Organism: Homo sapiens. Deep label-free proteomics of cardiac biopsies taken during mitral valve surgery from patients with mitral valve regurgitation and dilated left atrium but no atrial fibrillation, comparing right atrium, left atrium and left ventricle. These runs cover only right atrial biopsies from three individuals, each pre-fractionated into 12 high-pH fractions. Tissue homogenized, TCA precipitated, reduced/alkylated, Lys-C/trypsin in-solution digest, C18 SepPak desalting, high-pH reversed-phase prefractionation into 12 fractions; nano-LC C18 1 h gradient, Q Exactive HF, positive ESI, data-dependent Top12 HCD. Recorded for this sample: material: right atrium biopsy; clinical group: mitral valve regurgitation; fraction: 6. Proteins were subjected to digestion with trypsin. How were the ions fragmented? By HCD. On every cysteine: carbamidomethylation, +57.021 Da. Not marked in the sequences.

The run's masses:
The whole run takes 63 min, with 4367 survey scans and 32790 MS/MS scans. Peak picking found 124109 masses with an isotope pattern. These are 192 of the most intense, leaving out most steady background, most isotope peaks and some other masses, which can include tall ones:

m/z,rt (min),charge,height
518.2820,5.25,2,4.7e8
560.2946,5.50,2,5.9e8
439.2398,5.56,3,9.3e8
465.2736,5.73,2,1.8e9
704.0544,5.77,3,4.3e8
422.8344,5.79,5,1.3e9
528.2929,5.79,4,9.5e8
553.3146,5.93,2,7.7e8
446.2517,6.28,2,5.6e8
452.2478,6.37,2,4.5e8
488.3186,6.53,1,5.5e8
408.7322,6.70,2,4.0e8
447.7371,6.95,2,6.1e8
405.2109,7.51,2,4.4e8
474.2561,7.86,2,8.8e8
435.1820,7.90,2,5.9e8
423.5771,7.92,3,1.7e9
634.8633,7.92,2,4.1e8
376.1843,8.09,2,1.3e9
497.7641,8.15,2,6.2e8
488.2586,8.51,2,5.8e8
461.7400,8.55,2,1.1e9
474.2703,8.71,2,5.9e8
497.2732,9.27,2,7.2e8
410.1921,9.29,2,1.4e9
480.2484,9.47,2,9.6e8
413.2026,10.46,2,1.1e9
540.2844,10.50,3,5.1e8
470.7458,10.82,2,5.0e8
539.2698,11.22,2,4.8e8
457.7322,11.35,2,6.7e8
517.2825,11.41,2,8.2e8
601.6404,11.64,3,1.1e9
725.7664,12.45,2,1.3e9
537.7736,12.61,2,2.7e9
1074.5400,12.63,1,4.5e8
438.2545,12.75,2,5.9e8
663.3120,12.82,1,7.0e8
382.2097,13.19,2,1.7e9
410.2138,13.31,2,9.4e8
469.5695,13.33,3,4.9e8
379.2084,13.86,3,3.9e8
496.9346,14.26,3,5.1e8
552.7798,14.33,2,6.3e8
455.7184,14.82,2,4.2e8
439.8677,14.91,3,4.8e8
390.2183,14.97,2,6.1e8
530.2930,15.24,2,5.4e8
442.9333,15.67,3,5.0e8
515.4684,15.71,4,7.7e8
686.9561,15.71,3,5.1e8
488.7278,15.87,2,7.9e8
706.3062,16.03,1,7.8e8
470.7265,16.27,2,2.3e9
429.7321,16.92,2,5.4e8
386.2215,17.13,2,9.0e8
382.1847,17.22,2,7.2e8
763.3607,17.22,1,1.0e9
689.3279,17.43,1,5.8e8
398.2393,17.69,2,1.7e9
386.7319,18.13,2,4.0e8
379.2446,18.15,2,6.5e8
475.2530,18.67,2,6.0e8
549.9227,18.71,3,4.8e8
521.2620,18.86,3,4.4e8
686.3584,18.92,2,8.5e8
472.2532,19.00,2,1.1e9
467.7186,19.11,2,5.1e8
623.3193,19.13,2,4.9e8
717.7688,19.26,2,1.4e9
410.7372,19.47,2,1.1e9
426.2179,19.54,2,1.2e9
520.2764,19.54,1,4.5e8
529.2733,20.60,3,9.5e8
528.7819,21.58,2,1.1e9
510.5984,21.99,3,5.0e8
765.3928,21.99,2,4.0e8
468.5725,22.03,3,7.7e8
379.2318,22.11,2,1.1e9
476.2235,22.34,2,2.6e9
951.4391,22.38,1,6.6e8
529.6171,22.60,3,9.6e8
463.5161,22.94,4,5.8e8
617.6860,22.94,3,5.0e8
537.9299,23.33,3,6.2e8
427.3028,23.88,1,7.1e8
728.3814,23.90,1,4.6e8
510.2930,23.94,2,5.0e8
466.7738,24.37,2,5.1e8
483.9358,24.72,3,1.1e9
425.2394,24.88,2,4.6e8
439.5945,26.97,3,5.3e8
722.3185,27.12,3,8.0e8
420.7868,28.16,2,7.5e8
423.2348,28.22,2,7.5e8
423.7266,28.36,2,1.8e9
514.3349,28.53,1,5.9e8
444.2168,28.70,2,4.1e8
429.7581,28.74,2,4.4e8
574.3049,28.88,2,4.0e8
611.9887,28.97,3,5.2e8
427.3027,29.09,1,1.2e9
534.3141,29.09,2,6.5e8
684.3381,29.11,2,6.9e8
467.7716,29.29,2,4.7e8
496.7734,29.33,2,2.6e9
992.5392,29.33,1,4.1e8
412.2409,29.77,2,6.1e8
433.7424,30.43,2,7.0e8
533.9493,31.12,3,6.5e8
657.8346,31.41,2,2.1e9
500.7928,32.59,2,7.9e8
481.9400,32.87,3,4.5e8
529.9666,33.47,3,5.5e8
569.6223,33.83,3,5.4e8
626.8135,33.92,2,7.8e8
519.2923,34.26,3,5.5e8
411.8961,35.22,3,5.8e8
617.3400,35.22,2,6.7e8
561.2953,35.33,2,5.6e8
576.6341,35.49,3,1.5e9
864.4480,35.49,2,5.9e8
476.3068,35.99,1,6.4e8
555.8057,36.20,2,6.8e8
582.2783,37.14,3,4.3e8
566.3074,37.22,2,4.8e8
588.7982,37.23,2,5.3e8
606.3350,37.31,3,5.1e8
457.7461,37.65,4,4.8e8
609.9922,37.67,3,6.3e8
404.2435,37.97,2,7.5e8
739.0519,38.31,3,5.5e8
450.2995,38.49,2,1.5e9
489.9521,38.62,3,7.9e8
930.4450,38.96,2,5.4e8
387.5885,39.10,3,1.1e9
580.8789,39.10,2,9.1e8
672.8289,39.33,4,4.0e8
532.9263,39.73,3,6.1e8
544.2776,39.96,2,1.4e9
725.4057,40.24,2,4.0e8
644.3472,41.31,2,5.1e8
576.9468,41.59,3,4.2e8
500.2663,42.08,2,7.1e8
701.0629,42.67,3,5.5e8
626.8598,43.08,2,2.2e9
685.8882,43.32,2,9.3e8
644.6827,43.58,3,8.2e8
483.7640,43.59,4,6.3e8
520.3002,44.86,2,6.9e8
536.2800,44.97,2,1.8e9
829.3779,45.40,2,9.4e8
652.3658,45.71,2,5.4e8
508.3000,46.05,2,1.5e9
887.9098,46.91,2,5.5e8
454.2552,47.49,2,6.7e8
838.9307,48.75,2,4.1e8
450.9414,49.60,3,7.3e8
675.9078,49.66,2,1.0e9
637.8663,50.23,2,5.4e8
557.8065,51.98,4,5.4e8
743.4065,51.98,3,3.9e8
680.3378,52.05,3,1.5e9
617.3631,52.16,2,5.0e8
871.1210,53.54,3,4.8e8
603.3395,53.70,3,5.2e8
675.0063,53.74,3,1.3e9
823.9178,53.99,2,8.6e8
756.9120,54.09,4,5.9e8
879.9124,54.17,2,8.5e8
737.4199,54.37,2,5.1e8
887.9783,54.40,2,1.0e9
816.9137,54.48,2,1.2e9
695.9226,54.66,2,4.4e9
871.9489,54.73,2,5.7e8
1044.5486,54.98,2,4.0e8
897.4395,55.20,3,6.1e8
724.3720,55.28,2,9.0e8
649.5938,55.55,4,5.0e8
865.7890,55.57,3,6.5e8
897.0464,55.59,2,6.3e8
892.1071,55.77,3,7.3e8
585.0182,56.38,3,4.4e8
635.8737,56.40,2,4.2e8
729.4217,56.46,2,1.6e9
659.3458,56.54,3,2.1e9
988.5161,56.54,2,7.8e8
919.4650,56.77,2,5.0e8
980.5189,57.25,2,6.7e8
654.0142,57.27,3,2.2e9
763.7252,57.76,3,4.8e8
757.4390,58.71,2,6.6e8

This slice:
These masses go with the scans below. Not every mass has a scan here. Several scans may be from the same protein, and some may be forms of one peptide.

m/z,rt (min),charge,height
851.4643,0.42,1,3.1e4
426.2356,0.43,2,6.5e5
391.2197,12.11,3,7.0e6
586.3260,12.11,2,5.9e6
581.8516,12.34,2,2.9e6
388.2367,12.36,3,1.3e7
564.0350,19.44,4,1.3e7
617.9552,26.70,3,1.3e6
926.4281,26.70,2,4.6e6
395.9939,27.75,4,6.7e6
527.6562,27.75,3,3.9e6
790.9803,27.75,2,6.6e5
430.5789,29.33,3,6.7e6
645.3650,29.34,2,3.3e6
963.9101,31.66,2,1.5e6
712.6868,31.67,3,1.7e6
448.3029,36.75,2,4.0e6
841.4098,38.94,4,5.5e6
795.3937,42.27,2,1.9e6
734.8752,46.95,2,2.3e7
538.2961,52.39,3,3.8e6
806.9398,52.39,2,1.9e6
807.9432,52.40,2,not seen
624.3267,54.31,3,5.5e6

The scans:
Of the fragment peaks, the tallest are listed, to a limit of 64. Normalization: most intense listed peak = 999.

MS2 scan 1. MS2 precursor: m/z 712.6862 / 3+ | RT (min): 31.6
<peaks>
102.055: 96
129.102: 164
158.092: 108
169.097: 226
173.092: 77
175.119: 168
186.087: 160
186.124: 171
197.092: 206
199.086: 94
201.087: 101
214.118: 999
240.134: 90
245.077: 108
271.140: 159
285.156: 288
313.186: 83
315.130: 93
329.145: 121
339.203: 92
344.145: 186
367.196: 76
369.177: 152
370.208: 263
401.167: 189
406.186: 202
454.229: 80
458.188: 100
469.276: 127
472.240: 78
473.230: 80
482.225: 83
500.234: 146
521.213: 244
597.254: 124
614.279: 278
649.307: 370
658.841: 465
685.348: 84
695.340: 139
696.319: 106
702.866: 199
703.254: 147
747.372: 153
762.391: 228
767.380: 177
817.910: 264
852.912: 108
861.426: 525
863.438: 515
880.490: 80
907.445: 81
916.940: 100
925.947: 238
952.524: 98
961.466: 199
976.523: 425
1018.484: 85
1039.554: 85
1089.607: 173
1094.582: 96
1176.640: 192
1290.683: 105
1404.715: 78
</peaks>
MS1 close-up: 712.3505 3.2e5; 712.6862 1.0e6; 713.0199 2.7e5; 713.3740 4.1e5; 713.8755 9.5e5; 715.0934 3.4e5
Fragment ions:
175.119,y1 +R
406.186,y3 +AC
521.213,y4 +D
649.307,y5 +K
762.391,y6 +I
863.438,y7 +T
976.523,y8 +L
1089.607,y9 +L
1176.640,y10 +S
1290.683,y11 +N
1404.715,y12 +N
702.866,y12^2
767.380,y13^2 +E
817.910,y14^2 +T
861.426,y15^2 +S
925.947,y16^2 +E
961.466,y17^2 +A
1018.484,y18^2 +N
214.118,b2 +VN
285.156,b3 +A
158.092,y1-NH3
852.912,y15-NH3^2
916.940,y16-H2O^2
197.092,b2-NH3
186.124,a2
173.092,internal-AE-CO
186.087,internal-NA
201.087,internal-AE
315.130,internal-NAE
102.055,immonium E
Call: VNAESTENNSLLTIKDACR isolated at M+1 (0.99)

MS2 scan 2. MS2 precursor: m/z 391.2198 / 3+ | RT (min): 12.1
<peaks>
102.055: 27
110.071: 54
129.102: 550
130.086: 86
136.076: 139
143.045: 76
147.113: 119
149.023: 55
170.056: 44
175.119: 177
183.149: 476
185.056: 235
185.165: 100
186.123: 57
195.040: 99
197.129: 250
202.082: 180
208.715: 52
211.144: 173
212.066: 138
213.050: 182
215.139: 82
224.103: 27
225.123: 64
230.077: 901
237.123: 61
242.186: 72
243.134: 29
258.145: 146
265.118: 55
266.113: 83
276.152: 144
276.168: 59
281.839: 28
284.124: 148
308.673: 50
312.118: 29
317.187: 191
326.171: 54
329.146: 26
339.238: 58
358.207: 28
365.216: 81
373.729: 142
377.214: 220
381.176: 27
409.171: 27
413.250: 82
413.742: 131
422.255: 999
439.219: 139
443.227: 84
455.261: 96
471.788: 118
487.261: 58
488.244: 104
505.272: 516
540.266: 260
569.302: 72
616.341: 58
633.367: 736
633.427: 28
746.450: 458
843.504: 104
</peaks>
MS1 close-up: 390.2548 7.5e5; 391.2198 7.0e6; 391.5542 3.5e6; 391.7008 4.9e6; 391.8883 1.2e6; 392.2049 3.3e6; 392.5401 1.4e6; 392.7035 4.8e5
Fragment ions:
175.119,y1 +R
276.168,y2 +T
377.214,y3 +T
505.272,y4 +Q
633.367,y5 +K
317.187,y5^2
746.450,y6 +L
373.729,y6^2
843.504,y7 +P
422.255,y7^2
281.839,y7^3
471.788,y8^2 +V
230.077,b2 +DN
329.146,b3 +V
487.261,y4-H2O
488.244,y4-NH3
616.341,y5-NH3
308.673,y5-NH3^2
365.216,y6-NH3^2
413.250,y7-H2O^2
413.742,y7-NH3^2
212.066,b2-H2O
213.050,b2-NH3
312.118,b3-NH3
409.171,b4-NH3
202.082,a2
183.149,internal-PL-CO
197.129,internal-VP
211.144,internal-PL
242.186,internal-LK
339.238,internal-PLK
358.207,internal-KQT
Call: DNVPLKQTTR (0.99)

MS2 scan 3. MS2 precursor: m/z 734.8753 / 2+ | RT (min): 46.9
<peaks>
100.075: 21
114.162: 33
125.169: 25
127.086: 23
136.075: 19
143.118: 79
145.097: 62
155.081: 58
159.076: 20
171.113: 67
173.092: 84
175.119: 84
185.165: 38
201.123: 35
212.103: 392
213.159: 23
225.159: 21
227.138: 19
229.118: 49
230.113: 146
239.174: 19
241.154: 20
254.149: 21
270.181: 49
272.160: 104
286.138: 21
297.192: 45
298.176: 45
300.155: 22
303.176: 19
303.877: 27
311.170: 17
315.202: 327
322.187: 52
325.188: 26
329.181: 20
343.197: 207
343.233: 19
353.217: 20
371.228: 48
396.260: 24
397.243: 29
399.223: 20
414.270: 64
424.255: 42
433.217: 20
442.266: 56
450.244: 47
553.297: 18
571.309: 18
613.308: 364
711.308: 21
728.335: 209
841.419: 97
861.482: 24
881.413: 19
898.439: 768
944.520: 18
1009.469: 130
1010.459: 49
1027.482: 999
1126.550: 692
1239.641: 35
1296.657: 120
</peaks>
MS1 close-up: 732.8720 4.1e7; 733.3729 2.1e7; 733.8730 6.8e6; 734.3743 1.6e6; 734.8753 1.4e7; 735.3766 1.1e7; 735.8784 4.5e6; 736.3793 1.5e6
Fragment ions:
175.119,y1 +R
322.187,y2 +F
450.244,y3 +Q
613.308,y4 +Y
728.335,y5 +D
841.419,y6 +L
898.439,y7 +G
1027.482,y8 +E
1126.550,y9 +V
1239.641,y10 +L
1296.657,y11 +G
173.092,b2 +AT
230.113,b3 +G
343.197,b4 +L
442.266,b5 +V
571.309,b6 +E
433.217,y3-NH3
711.308,y5-NH3
881.413,y7-NH3
1009.469,y8-H2O
1010.459,y8-NH3
155.081,b2-H2O
212.103,b3-H2O
325.188,b4-H2O
424.255,b5-H2O
553.297,b6-H2O
145.097,a2
315.202,a4
414.270,a5
143.118,internal-GL-CO
159.076,internal-TG
171.113,internal-GL
185.165,internal-LV-CO
201.123,internal-VE-CO
213.159,internal-LV
229.118,internal-VE
254.149,internal-TGL-H2O
270.181,internal-GLV
272.160,internal-TGL
286.138,internal-VEG
300.155,internal-EGL
371.228,internal-TGLV
399.223,internal-GLVE
136.075,immonium Y
Call: ATGLVEGLDYQFR (0.99)

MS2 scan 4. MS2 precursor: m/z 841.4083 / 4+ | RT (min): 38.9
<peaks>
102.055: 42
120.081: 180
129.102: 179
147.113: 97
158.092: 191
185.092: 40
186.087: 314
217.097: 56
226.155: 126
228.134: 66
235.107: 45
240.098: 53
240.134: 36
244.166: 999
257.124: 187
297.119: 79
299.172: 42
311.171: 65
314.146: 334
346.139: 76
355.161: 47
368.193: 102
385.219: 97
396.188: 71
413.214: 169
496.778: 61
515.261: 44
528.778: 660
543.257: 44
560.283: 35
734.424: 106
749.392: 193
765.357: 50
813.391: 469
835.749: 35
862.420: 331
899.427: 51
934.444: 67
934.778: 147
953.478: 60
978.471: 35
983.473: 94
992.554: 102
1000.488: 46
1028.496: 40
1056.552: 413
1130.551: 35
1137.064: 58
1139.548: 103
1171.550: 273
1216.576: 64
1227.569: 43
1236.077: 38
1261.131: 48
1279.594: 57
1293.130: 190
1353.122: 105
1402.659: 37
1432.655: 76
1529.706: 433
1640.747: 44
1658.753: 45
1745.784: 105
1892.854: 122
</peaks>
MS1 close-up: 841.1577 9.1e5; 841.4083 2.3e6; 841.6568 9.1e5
Fragment ions:
147.113,y1 +K
244.166,y2 +P
1056.552,y9
528.778,y9^2
1293.130,y24^2
862.420,y24^3
934.444,y26^3 +SE
983.473,y27^3 +F
186.087,b2 +NA
257.124,b3 +A
314.146,b4 +G
413.214,b5 +V
560.283,b6 +F
129.102,y1-H2O
226.155,y2-H2O
992.554,y9-CH4SO
496.778,y9-CH4SO^2
1261.131,y24-CH4SO^2
240.098,b3-NH3
297.119,b4-NH3
396.188,b5-NH3
543.257,b6-NH3
158.092,a2
385.219,a5
185.092,internal-PS
217.097,internal-FS-H2O
228.134,internal-AGV
235.107,internal-FS
299.172,internal-AAGV
102.055,immonium E
120.081,immonium F
934.778,y26^3 13C
Call: NAAGVFSEPSESTGAITARDEVDPPRISM(+15.99)DPK isolated at M+2 (0.85)

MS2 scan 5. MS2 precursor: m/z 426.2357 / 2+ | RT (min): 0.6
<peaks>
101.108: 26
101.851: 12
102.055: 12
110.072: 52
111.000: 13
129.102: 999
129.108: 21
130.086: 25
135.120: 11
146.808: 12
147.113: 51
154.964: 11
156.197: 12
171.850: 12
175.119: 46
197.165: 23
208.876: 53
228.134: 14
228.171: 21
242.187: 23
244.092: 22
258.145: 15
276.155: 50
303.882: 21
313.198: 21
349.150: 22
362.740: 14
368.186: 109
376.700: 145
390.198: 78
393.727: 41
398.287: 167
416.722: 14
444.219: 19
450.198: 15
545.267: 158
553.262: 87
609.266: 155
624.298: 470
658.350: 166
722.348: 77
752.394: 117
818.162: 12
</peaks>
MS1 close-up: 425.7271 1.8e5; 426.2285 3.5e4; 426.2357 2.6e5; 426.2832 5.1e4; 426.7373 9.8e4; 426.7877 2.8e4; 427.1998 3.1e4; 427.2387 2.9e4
Fragment ions:
147.113,y1 +K
276.155,y2 +E
390.198,y3 +N
553.262,y4 +Y
624.298,y5 +A
752.394,y6 +K
376.700,y6^2
228.171,b2 +VK
129.102,y1-H2O
130.086,y1-NH3
258.145,y2-H2O
368.186,y6-NH3^2
349.150,internal-AYN
101.108,immonium K
102.055,immonium E
Call: VKAYNEK (0.99)

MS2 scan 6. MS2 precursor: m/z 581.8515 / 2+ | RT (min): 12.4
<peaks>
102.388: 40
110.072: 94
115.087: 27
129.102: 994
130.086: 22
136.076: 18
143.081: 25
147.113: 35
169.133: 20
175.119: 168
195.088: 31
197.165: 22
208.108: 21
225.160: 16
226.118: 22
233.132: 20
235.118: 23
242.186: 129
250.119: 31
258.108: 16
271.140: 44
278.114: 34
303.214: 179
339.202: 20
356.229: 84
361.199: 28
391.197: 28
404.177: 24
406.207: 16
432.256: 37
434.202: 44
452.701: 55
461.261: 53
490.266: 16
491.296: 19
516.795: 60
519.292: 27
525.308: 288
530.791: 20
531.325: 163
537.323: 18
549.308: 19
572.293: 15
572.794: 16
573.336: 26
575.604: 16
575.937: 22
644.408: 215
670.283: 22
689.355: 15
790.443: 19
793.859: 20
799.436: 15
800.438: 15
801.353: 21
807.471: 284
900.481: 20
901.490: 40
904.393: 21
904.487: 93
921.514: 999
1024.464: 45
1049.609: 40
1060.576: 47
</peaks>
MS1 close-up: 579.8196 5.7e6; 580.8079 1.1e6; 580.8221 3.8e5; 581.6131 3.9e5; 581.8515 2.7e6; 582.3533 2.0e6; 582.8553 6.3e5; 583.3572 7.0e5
Fragment ions:
175.119,y1 +R
303.214,y2 +K
432.256,y3 +E
531.325,y4 +V
644.408,y5 +I
807.471,y6 +Y
921.514,y7 +N
461.261,y7^2
1049.609,y8 +K
525.308,y8^2
242.186,b2 +IK
356.229,b3 +N
519.292,b4 +Y
790.443,y6-NH3
904.487,y7-NH3
516.795,y8-NH3^2
225.160,b2-NH3
339.202,b3-NH3
491.296,a4
573.336,p-NH3^2
250.119,internal-NY-CO
278.114,internal-NY
391.197,internal-NYI
406.207,internal-KNY
490.266,internal-NYIV
136.076,immonium Y
Call: IKNYIVEKR (0.99)

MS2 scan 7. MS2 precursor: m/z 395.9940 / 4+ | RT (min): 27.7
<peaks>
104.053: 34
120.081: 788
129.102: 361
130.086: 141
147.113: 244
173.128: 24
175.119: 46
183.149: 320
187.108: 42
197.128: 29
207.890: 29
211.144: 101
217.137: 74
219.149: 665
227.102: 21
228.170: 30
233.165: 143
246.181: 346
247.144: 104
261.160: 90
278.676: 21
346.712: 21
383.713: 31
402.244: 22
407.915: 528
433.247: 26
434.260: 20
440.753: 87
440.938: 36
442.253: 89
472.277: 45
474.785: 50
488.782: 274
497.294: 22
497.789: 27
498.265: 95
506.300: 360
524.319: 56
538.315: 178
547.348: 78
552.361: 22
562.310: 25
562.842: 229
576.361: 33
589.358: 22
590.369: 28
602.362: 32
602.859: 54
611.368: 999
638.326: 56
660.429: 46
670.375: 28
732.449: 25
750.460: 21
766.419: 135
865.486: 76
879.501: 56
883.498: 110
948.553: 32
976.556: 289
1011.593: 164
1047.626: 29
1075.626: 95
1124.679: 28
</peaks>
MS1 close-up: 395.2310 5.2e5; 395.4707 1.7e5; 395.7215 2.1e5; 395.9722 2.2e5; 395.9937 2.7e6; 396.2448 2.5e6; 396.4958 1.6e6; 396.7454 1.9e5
Fragment ions:
147.113,y1 +K
246.181,y2 +V
472.277,y4 +PE
670.375,y6 +PT
883.498,y8 +GR
442.253,y8^2
1011.593,y9 +K
506.300,y9^2
1124.679,y10 +I
562.842,y10^2
611.368,y11^2 +P
407.915,y11^3
440.938,y12^3 +V
261.160,b2 +LF
129.102,y1-H2O
130.086,y1-NH3
228.170,y2-H2O
865.486,y8-H2O
433.247,y8-H2O^2
497.294,y9-H2O^2
497.789,y9-NH3^2
602.362,y11-H2O^2
602.859,y11-NH3^2
233.165,a2
183.149,internal-PI-CO
197.128,internal-VP
211.144,internal-PI
219.149,internal-FV-CO
227.102,internal-PE
247.144,internal-FV
552.361,internal-PIKGR
120.081,immonium F
Call: LFVPIKGRPTPEVK (0.99)

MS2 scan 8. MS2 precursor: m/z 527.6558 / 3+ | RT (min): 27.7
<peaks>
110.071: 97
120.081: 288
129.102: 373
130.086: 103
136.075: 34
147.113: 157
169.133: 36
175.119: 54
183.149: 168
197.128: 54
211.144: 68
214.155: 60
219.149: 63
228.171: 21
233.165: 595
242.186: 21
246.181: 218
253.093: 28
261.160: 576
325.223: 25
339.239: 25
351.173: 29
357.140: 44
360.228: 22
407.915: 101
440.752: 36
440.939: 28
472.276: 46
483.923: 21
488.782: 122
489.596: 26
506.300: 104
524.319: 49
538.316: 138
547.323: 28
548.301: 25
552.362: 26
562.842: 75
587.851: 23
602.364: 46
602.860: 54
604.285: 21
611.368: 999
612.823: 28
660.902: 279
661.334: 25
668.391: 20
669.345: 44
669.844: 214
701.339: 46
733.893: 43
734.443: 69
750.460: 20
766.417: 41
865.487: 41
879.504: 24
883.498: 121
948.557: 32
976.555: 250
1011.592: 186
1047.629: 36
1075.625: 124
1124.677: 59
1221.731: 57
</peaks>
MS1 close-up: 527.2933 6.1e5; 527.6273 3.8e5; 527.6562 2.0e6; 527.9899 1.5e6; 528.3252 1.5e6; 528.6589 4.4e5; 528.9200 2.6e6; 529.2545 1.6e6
The same neutral mass as scan 7, at another charge and at about the same time. Recurring here: that scan's y8, y9, y9^2, y10, y10^2, y11^2, y11^3 and y12^3.
Fragment ions:
147.113,y1 +K
246.181,y2 +V
472.276,y4 +PE
883.498,y8
1011.592,y9 +K
506.300,y9^2
1124.677,y10 +I
562.842,y10^2
1221.731,y11 +P
611.368,y11^2
407.915,y11^3
660.902,y12^2 +V
440.939,y12^3
734.443,y13^2 +F
261.160,b2 +LF
360.228,b3 +V
668.391,b12^2
129.102,y1-H2O
130.086,y1-NH3
228.171,y2-H2O
865.487,y8-H2O
602.364,y11-H2O^2
602.860,y11-NH3^2
233.165,a2
169.133,internal-VP-CO
183.149,internal-PI-CO
197.128,internal-VP
211.144,internal-PI
242.186,internal-IK
339.239,internal-PIK
552.362,internal-PIKGR
120.081,immonium F
Call: LFVPIKGRPTPEVK (0.99)

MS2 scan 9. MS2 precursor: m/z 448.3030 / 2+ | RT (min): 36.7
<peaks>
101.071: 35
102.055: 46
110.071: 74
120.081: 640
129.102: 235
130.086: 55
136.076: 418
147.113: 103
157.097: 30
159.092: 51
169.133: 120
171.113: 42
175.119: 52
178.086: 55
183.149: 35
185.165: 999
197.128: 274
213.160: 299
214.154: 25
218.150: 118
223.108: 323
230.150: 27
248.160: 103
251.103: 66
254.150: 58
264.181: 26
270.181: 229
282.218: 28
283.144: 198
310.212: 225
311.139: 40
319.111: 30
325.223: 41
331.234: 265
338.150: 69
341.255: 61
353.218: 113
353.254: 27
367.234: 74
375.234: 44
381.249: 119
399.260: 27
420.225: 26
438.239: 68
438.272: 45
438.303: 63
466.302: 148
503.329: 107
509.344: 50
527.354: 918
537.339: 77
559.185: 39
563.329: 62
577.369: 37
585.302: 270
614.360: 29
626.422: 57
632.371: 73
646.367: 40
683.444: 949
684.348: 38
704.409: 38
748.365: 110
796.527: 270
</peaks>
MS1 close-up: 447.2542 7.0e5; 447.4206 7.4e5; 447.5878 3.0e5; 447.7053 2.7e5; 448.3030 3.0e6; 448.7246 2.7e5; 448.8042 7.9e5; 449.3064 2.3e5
Fragment ions:
147.113,y1 +K
218.150,y2 +A
331.234,y3 +I
527.354,y5 +PV
264.181,y5^2
626.422,y6 +V
683.444,y7 +G
796.527,y8 +L
213.160,b2 +VL
270.181,b3 +G
466.302,b5 +VP
129.102,y1-H2O
130.086,y1-NH3
185.165,a2
157.097,internal-GV
169.133,internal-VP-CO
171.113,internal-LG
197.128,internal-VP
254.150,internal-GVP
310.212,internal-PVI
353.218,internal-GVPV
367.234,internal-LGVP
381.249,internal-PVIA
Call: VLGVPVIAK (0.99)

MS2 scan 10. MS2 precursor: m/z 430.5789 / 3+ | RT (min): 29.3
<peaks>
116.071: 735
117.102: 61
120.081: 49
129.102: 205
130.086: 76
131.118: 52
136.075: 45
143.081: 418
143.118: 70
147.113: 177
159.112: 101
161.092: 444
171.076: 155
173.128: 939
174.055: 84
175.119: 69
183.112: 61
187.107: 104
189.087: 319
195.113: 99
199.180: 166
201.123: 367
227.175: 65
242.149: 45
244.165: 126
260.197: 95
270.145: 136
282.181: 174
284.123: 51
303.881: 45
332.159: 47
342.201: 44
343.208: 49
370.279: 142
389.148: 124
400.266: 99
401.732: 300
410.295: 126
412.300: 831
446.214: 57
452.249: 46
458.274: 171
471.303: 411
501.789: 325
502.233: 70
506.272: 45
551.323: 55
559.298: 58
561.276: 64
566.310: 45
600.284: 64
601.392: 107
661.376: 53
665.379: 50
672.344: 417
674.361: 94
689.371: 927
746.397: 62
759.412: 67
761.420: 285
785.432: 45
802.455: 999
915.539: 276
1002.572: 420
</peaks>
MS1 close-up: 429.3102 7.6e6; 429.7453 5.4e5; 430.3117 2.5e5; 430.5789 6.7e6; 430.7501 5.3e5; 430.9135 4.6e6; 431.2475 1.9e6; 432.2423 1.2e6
Fragment ions:
147.113,y1 +K
244.165,y2 +P
400.266,y3 +R
471.303,y4 +A
689.371,y5 +W(+31.99)
802.455,y6 +I
401.732,y6^2
915.539,y7 +L
458.274,y7^2
1002.572,y8 +S
501.789,y8^2
551.323,y9^2 +V
189.087,b2 +ST
129.102,y1-H2O
130.086,y1-NH3
672.344,y5-NH3
785.432,y6-NH3
171.076,b2-H2O
270.145,b3-H2O
161.092,a2
159.112,internal-VS-CO
173.128,internal-TV-CO
183.112,internal-TV-H2O
187.107,internal-VS
199.180,internal-LI-CO
201.123,internal-TV
227.175,internal-LI
332.159,internal-IW(+31.99)
446.214,internal-W(+31.99)AR
559.298,internal-IW(+31.99)AR
Call: STVSLIW(+31.99)ARPK (0.90)

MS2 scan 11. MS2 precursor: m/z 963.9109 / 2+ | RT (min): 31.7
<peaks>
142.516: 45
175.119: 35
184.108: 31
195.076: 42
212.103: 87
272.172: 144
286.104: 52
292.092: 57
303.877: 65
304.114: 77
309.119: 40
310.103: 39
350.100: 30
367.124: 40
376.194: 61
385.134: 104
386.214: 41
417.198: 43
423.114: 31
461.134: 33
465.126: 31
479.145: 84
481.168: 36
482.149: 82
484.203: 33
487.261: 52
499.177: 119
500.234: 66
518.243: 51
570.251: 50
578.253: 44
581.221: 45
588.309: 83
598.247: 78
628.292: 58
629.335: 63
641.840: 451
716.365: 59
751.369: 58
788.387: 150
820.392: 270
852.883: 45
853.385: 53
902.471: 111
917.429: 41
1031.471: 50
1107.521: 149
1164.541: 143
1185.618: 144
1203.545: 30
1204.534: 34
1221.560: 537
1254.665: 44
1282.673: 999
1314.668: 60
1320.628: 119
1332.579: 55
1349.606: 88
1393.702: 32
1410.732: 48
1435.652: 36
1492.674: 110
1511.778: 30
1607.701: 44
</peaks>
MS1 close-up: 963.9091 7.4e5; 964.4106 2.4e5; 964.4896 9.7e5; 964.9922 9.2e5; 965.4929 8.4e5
Fragment ions:
175.119,y1 +R
376.194,y4 +GGS
578.253,y6 +SD
788.387,y8 +PI
917.429,y9 +E
1031.471,y10 +N
1221.560,y11 +W(+3.99)
1349.606,y12 +Q
350.100,b3 +DSM(+15.99)
479.145,b4 +E
1203.545,y11-H2O
1204.534,y11-NH3
1332.579,y12-NH3
286.104,b3-CH4SO
461.134,b4-H2O
Call: DSM(+15.99)EVQW(+3.99)NEPISDGGSR (0.90)

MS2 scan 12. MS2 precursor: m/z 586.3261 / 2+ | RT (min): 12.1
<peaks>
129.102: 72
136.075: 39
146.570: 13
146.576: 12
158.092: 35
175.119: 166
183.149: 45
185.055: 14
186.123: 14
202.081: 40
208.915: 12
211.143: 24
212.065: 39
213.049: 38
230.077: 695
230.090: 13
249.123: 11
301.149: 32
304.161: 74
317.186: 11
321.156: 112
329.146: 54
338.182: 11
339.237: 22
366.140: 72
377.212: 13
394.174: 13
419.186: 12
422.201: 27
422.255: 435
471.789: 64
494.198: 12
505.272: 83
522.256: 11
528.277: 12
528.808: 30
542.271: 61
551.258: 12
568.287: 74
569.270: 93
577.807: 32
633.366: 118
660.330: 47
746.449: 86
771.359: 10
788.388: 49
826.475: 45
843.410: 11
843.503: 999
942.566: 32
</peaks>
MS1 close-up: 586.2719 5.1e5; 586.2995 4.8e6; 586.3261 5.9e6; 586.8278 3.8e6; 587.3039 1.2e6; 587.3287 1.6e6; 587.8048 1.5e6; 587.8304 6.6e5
Same neutral mass as scan 2, at another charge and at about the same time. The peaks in common include that scan's y3, y4, y5, y5^2, y6, y7, y7^2 and y8^2.
Fragment ions:
175.119,y1 +R
377.212,y3 +TT
505.272,y4 +Q
633.366,y5 +K
317.186,y5^2
746.449,y6 +L
843.503,y7 +P
422.255,y7^2
942.566,y8 +V
471.789,y8^2
528.808,y9^2 +N
230.077,b2 +DN
329.146,b3 +V
158.092,y1-NH3
826.475,y7-NH3
212.065,b2-H2O
213.049,b2-NH3
522.256,b5-NH3
202.081,a2
301.149,a3
577.807,p-NH3^2
183.149,internal-PL-CO
211.143,internal-PL
339.237,internal-PLK
Call: DNVPLKQTTR (0.99)

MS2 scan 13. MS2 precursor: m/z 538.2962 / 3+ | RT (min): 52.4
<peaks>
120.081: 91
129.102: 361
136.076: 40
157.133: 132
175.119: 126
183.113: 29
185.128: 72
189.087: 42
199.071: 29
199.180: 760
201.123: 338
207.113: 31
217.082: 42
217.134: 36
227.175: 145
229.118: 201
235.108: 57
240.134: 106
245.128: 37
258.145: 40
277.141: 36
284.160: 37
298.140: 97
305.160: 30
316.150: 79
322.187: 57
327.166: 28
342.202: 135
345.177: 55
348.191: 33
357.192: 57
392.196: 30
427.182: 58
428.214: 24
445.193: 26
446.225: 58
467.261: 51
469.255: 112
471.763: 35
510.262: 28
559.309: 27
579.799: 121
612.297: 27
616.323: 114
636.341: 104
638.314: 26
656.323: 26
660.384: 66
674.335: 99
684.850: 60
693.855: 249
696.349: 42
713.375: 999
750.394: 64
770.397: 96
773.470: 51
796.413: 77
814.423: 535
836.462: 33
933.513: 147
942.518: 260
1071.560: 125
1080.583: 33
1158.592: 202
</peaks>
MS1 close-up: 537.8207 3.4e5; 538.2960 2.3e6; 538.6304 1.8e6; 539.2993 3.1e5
Fragment ions:
175.119,y1 +R
322.187,y2 +F
469.255,y3 +F
616.323,y4 +F
713.375,y5 +P
357.192,y5^2
814.423,y6 +T
942.518,y7 +K
471.763,y7^2
1071.560,y8 +E
1158.592,y9 +S
579.799,y9^2
636.341,y10^2 +L
693.855,y11^2 +D
750.394,y12^2 +I
227.175,b2 +LI
342.202,b3 +D
305.160,y2-NH3
696.349,y5-NH3
796.413,y6-H2O
684.850,y11-H2O^2
199.180,a2
183.113,internal-LS-H2O
189.087,internal-SE-CO
199.071,internal-SE-H2O
201.123,internal-LS
217.082,internal-SE
217.134,internal-PF-CO
229.118,internal-ID
240.134,internal-EK-H2O
245.128,internal-PF
258.145,internal-EK
298.140,internal-DLS-H2O
316.150,internal-DLS
327.166,internal-SEK-H2O
345.177,internal-SEK
392.196,internal-PFF
445.193,internal-DLSE
446.225,internal-SEKT
120.081,immonium F
Call: LIDLSEKTPFFFR (0.99)

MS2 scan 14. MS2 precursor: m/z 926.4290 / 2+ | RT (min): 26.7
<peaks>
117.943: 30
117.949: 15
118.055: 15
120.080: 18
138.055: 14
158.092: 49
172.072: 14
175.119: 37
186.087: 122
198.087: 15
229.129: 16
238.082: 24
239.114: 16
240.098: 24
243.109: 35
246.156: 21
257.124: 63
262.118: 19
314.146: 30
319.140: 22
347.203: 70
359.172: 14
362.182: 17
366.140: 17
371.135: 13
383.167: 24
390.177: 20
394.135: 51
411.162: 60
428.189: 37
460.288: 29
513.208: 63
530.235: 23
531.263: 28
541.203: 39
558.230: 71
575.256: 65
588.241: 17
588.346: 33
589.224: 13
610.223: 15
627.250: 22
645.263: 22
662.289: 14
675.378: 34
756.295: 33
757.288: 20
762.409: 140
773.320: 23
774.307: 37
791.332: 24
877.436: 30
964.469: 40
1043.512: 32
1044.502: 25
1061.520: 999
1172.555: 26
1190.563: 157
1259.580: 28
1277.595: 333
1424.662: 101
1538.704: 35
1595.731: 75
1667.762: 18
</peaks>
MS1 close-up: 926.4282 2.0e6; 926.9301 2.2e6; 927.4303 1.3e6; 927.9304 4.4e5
Fragment ions:
175.119,y1 +R
246.156,y2 +A
347.203,y3 +T
460.288,y4 +I
588.346,y6 +GA
675.378,y7 +S
762.409,y8 +S
877.436,y9 +D
964.469,y10 +S
1061.520,y11 +P
531.263,y11^2
1190.563,y12 +E
1277.595,y13 +S
1424.662,y14 +F
1538.704,y15 +N
1595.731,y16 +G
186.087,b2 +NA
257.124,b3 +A
314.146,b4 +G
428.189,b5 +N
575.256,b6 +F
662.289,b7 +S
791.332,b8 +E
1043.512,y11-H2O
1044.502,y11-NH3
1172.555,y12-H2O
1259.580,y13-H2O
239.114,b3-H2O
240.098,b3-NH3
411.162,b5-NH3
558.230,b6-NH3
645.263,b7-NH3
773.320,b8-H2O
774.307,b8-NH3
158.092,a2
229.129,a3
172.072,internal-GN
243.109,internal-AGN
262.118,internal-NF
319.140,internal-GNF
390.177,internal-AGNF
120.080,immonium F
Call: NAAGNFSEPSDSSGAITAR (0.99)

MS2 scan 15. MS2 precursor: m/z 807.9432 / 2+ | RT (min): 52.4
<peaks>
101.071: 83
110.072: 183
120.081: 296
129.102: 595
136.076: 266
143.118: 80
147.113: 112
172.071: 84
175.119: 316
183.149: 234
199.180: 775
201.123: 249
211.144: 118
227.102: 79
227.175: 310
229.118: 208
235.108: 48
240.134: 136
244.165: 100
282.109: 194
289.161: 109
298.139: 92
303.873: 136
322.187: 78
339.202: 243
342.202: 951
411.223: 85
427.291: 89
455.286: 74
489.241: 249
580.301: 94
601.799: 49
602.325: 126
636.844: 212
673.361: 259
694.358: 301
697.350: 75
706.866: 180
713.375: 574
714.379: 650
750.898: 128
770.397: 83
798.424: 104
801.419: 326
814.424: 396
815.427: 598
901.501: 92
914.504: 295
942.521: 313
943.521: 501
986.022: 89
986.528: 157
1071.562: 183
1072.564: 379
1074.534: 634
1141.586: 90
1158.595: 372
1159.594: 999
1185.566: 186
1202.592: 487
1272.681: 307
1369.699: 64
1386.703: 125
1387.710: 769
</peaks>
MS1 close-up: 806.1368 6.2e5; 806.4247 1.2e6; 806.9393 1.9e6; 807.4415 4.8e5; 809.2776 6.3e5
Fragment ions:
175.119,y1 +R
322.187,y2 +F
713.375,y5 +PFF
814.424,y6 +T
942.521,y7 +K
1071.562,y8 +E
1158.595,y9 +S
1386.703,y11 +DL
227.175,b2 +LI
342.202,b3 +D
455.286,b4 +L
199.180,a2
427.291,a4
798.424,p-NH3^2
120.081,immonium F
714.379,y5 13C
815.427,y6 13C
943.521,y7 13C
1072.564,y8 13C
1159.594,y9 13C
1387.710,y11 13C
Call: LIDLSEKTPFFFR isolated at M+2 (0.99)

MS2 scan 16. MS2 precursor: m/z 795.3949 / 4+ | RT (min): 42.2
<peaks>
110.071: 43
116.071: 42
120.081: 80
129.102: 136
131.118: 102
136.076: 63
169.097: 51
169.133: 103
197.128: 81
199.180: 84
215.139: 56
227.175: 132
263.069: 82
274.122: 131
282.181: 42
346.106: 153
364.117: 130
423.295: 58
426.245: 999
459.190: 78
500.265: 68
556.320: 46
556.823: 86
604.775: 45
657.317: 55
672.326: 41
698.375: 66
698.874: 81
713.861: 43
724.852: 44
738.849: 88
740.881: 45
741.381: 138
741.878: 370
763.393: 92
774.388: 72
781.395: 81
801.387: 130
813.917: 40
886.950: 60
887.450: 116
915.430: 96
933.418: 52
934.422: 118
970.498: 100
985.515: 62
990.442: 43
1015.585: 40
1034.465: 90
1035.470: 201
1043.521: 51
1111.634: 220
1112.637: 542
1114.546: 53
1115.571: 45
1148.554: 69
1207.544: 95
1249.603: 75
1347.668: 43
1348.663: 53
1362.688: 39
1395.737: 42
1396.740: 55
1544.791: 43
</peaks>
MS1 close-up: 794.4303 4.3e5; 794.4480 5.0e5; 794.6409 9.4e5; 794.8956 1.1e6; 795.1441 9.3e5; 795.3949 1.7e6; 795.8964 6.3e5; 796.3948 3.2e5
Fragment ions:
426.245,y4
801.387,y7 +PYD
915.430,y8 +N
1043.521,y9 +K
1395.737,y13
698.375,y13^2
886.950,y16^2 +FTE
274.122,b2 +IC
1207.544,b11
282.181,internal-PAI
120.081,immonium F
136.076,immonium Y
698.874,y13^2 13C
887.450,y16^2 13C
1396.740,y13 13C
Call: ICAENKYGVGDPVFTEPAIAKNPYDPPGR isolated at M+3 (0.90)

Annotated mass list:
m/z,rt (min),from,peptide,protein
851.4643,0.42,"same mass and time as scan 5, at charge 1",VKAYNEK,TTN
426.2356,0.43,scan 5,VKAYNEK,TTN
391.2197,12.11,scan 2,DNVPLKQTTR,TTN
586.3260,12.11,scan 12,DNVPLKQTTR,TTN
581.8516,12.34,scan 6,IKNYIVEKR,TTN
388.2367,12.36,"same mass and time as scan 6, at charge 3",IKNYIVEKR,TTN
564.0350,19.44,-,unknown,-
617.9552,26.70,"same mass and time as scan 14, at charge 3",NAAGNFSEPSDSSGAITAR,TTN
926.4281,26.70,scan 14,NAAGNFSEPSDSSGAITAR,TTN
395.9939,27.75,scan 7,LFVPIKGRPTPEVK,TTN
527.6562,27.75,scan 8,LFVPIKGRPTPEVK,TTN
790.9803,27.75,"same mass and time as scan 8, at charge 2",LFVPIKGRPTPEVK,TTN
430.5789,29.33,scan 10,STVSLIW(+31.99)ARPK,TTN
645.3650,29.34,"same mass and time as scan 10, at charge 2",STVSLIW(+31.99)ARPK,TTN
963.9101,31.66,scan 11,DSM(+15.99)EVQW(+3.99)NEPISDGGSR,TTN
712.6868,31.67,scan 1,VNAESTENNSLLTIKDACR isolated at M+1,TTN
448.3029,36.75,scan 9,VLGVPVIAK,TTN
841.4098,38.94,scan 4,NAAGVFSEPSESTGAITARDEVDPPRISM(+15.99)DPK isolated at M+2,TTN
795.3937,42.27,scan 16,ICAENKYGVGDPVFTEPAIAKNPYDPPGR isolated at M+3,TTN
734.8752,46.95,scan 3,ATGLVEGLDYQFR,TTN
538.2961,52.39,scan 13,LIDLSEKTPFFFR,TTN
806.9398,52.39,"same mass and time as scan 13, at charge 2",LIDLSEKTPFFFR,TTN
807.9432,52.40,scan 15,LIDLSEKTPFFFR isolated at M+2,TTN
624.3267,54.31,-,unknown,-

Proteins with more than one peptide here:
- Scans 1, 2, 3, 4, 5, 6, 7, 8, 9, 10, 11, 12, 13, 14, 15 and 16: 13 peptides of Titin (TTN, Q8WZ42). These scans cover residues 20131-20141, 20389-20417, 22910-22918, 23111-23139, 23282-23298, 23444-23475, 23889-23902, 25212-25218, 25225-25233, 25608-25626, 28353-28365 and 28745-28757 of its 34350 residues.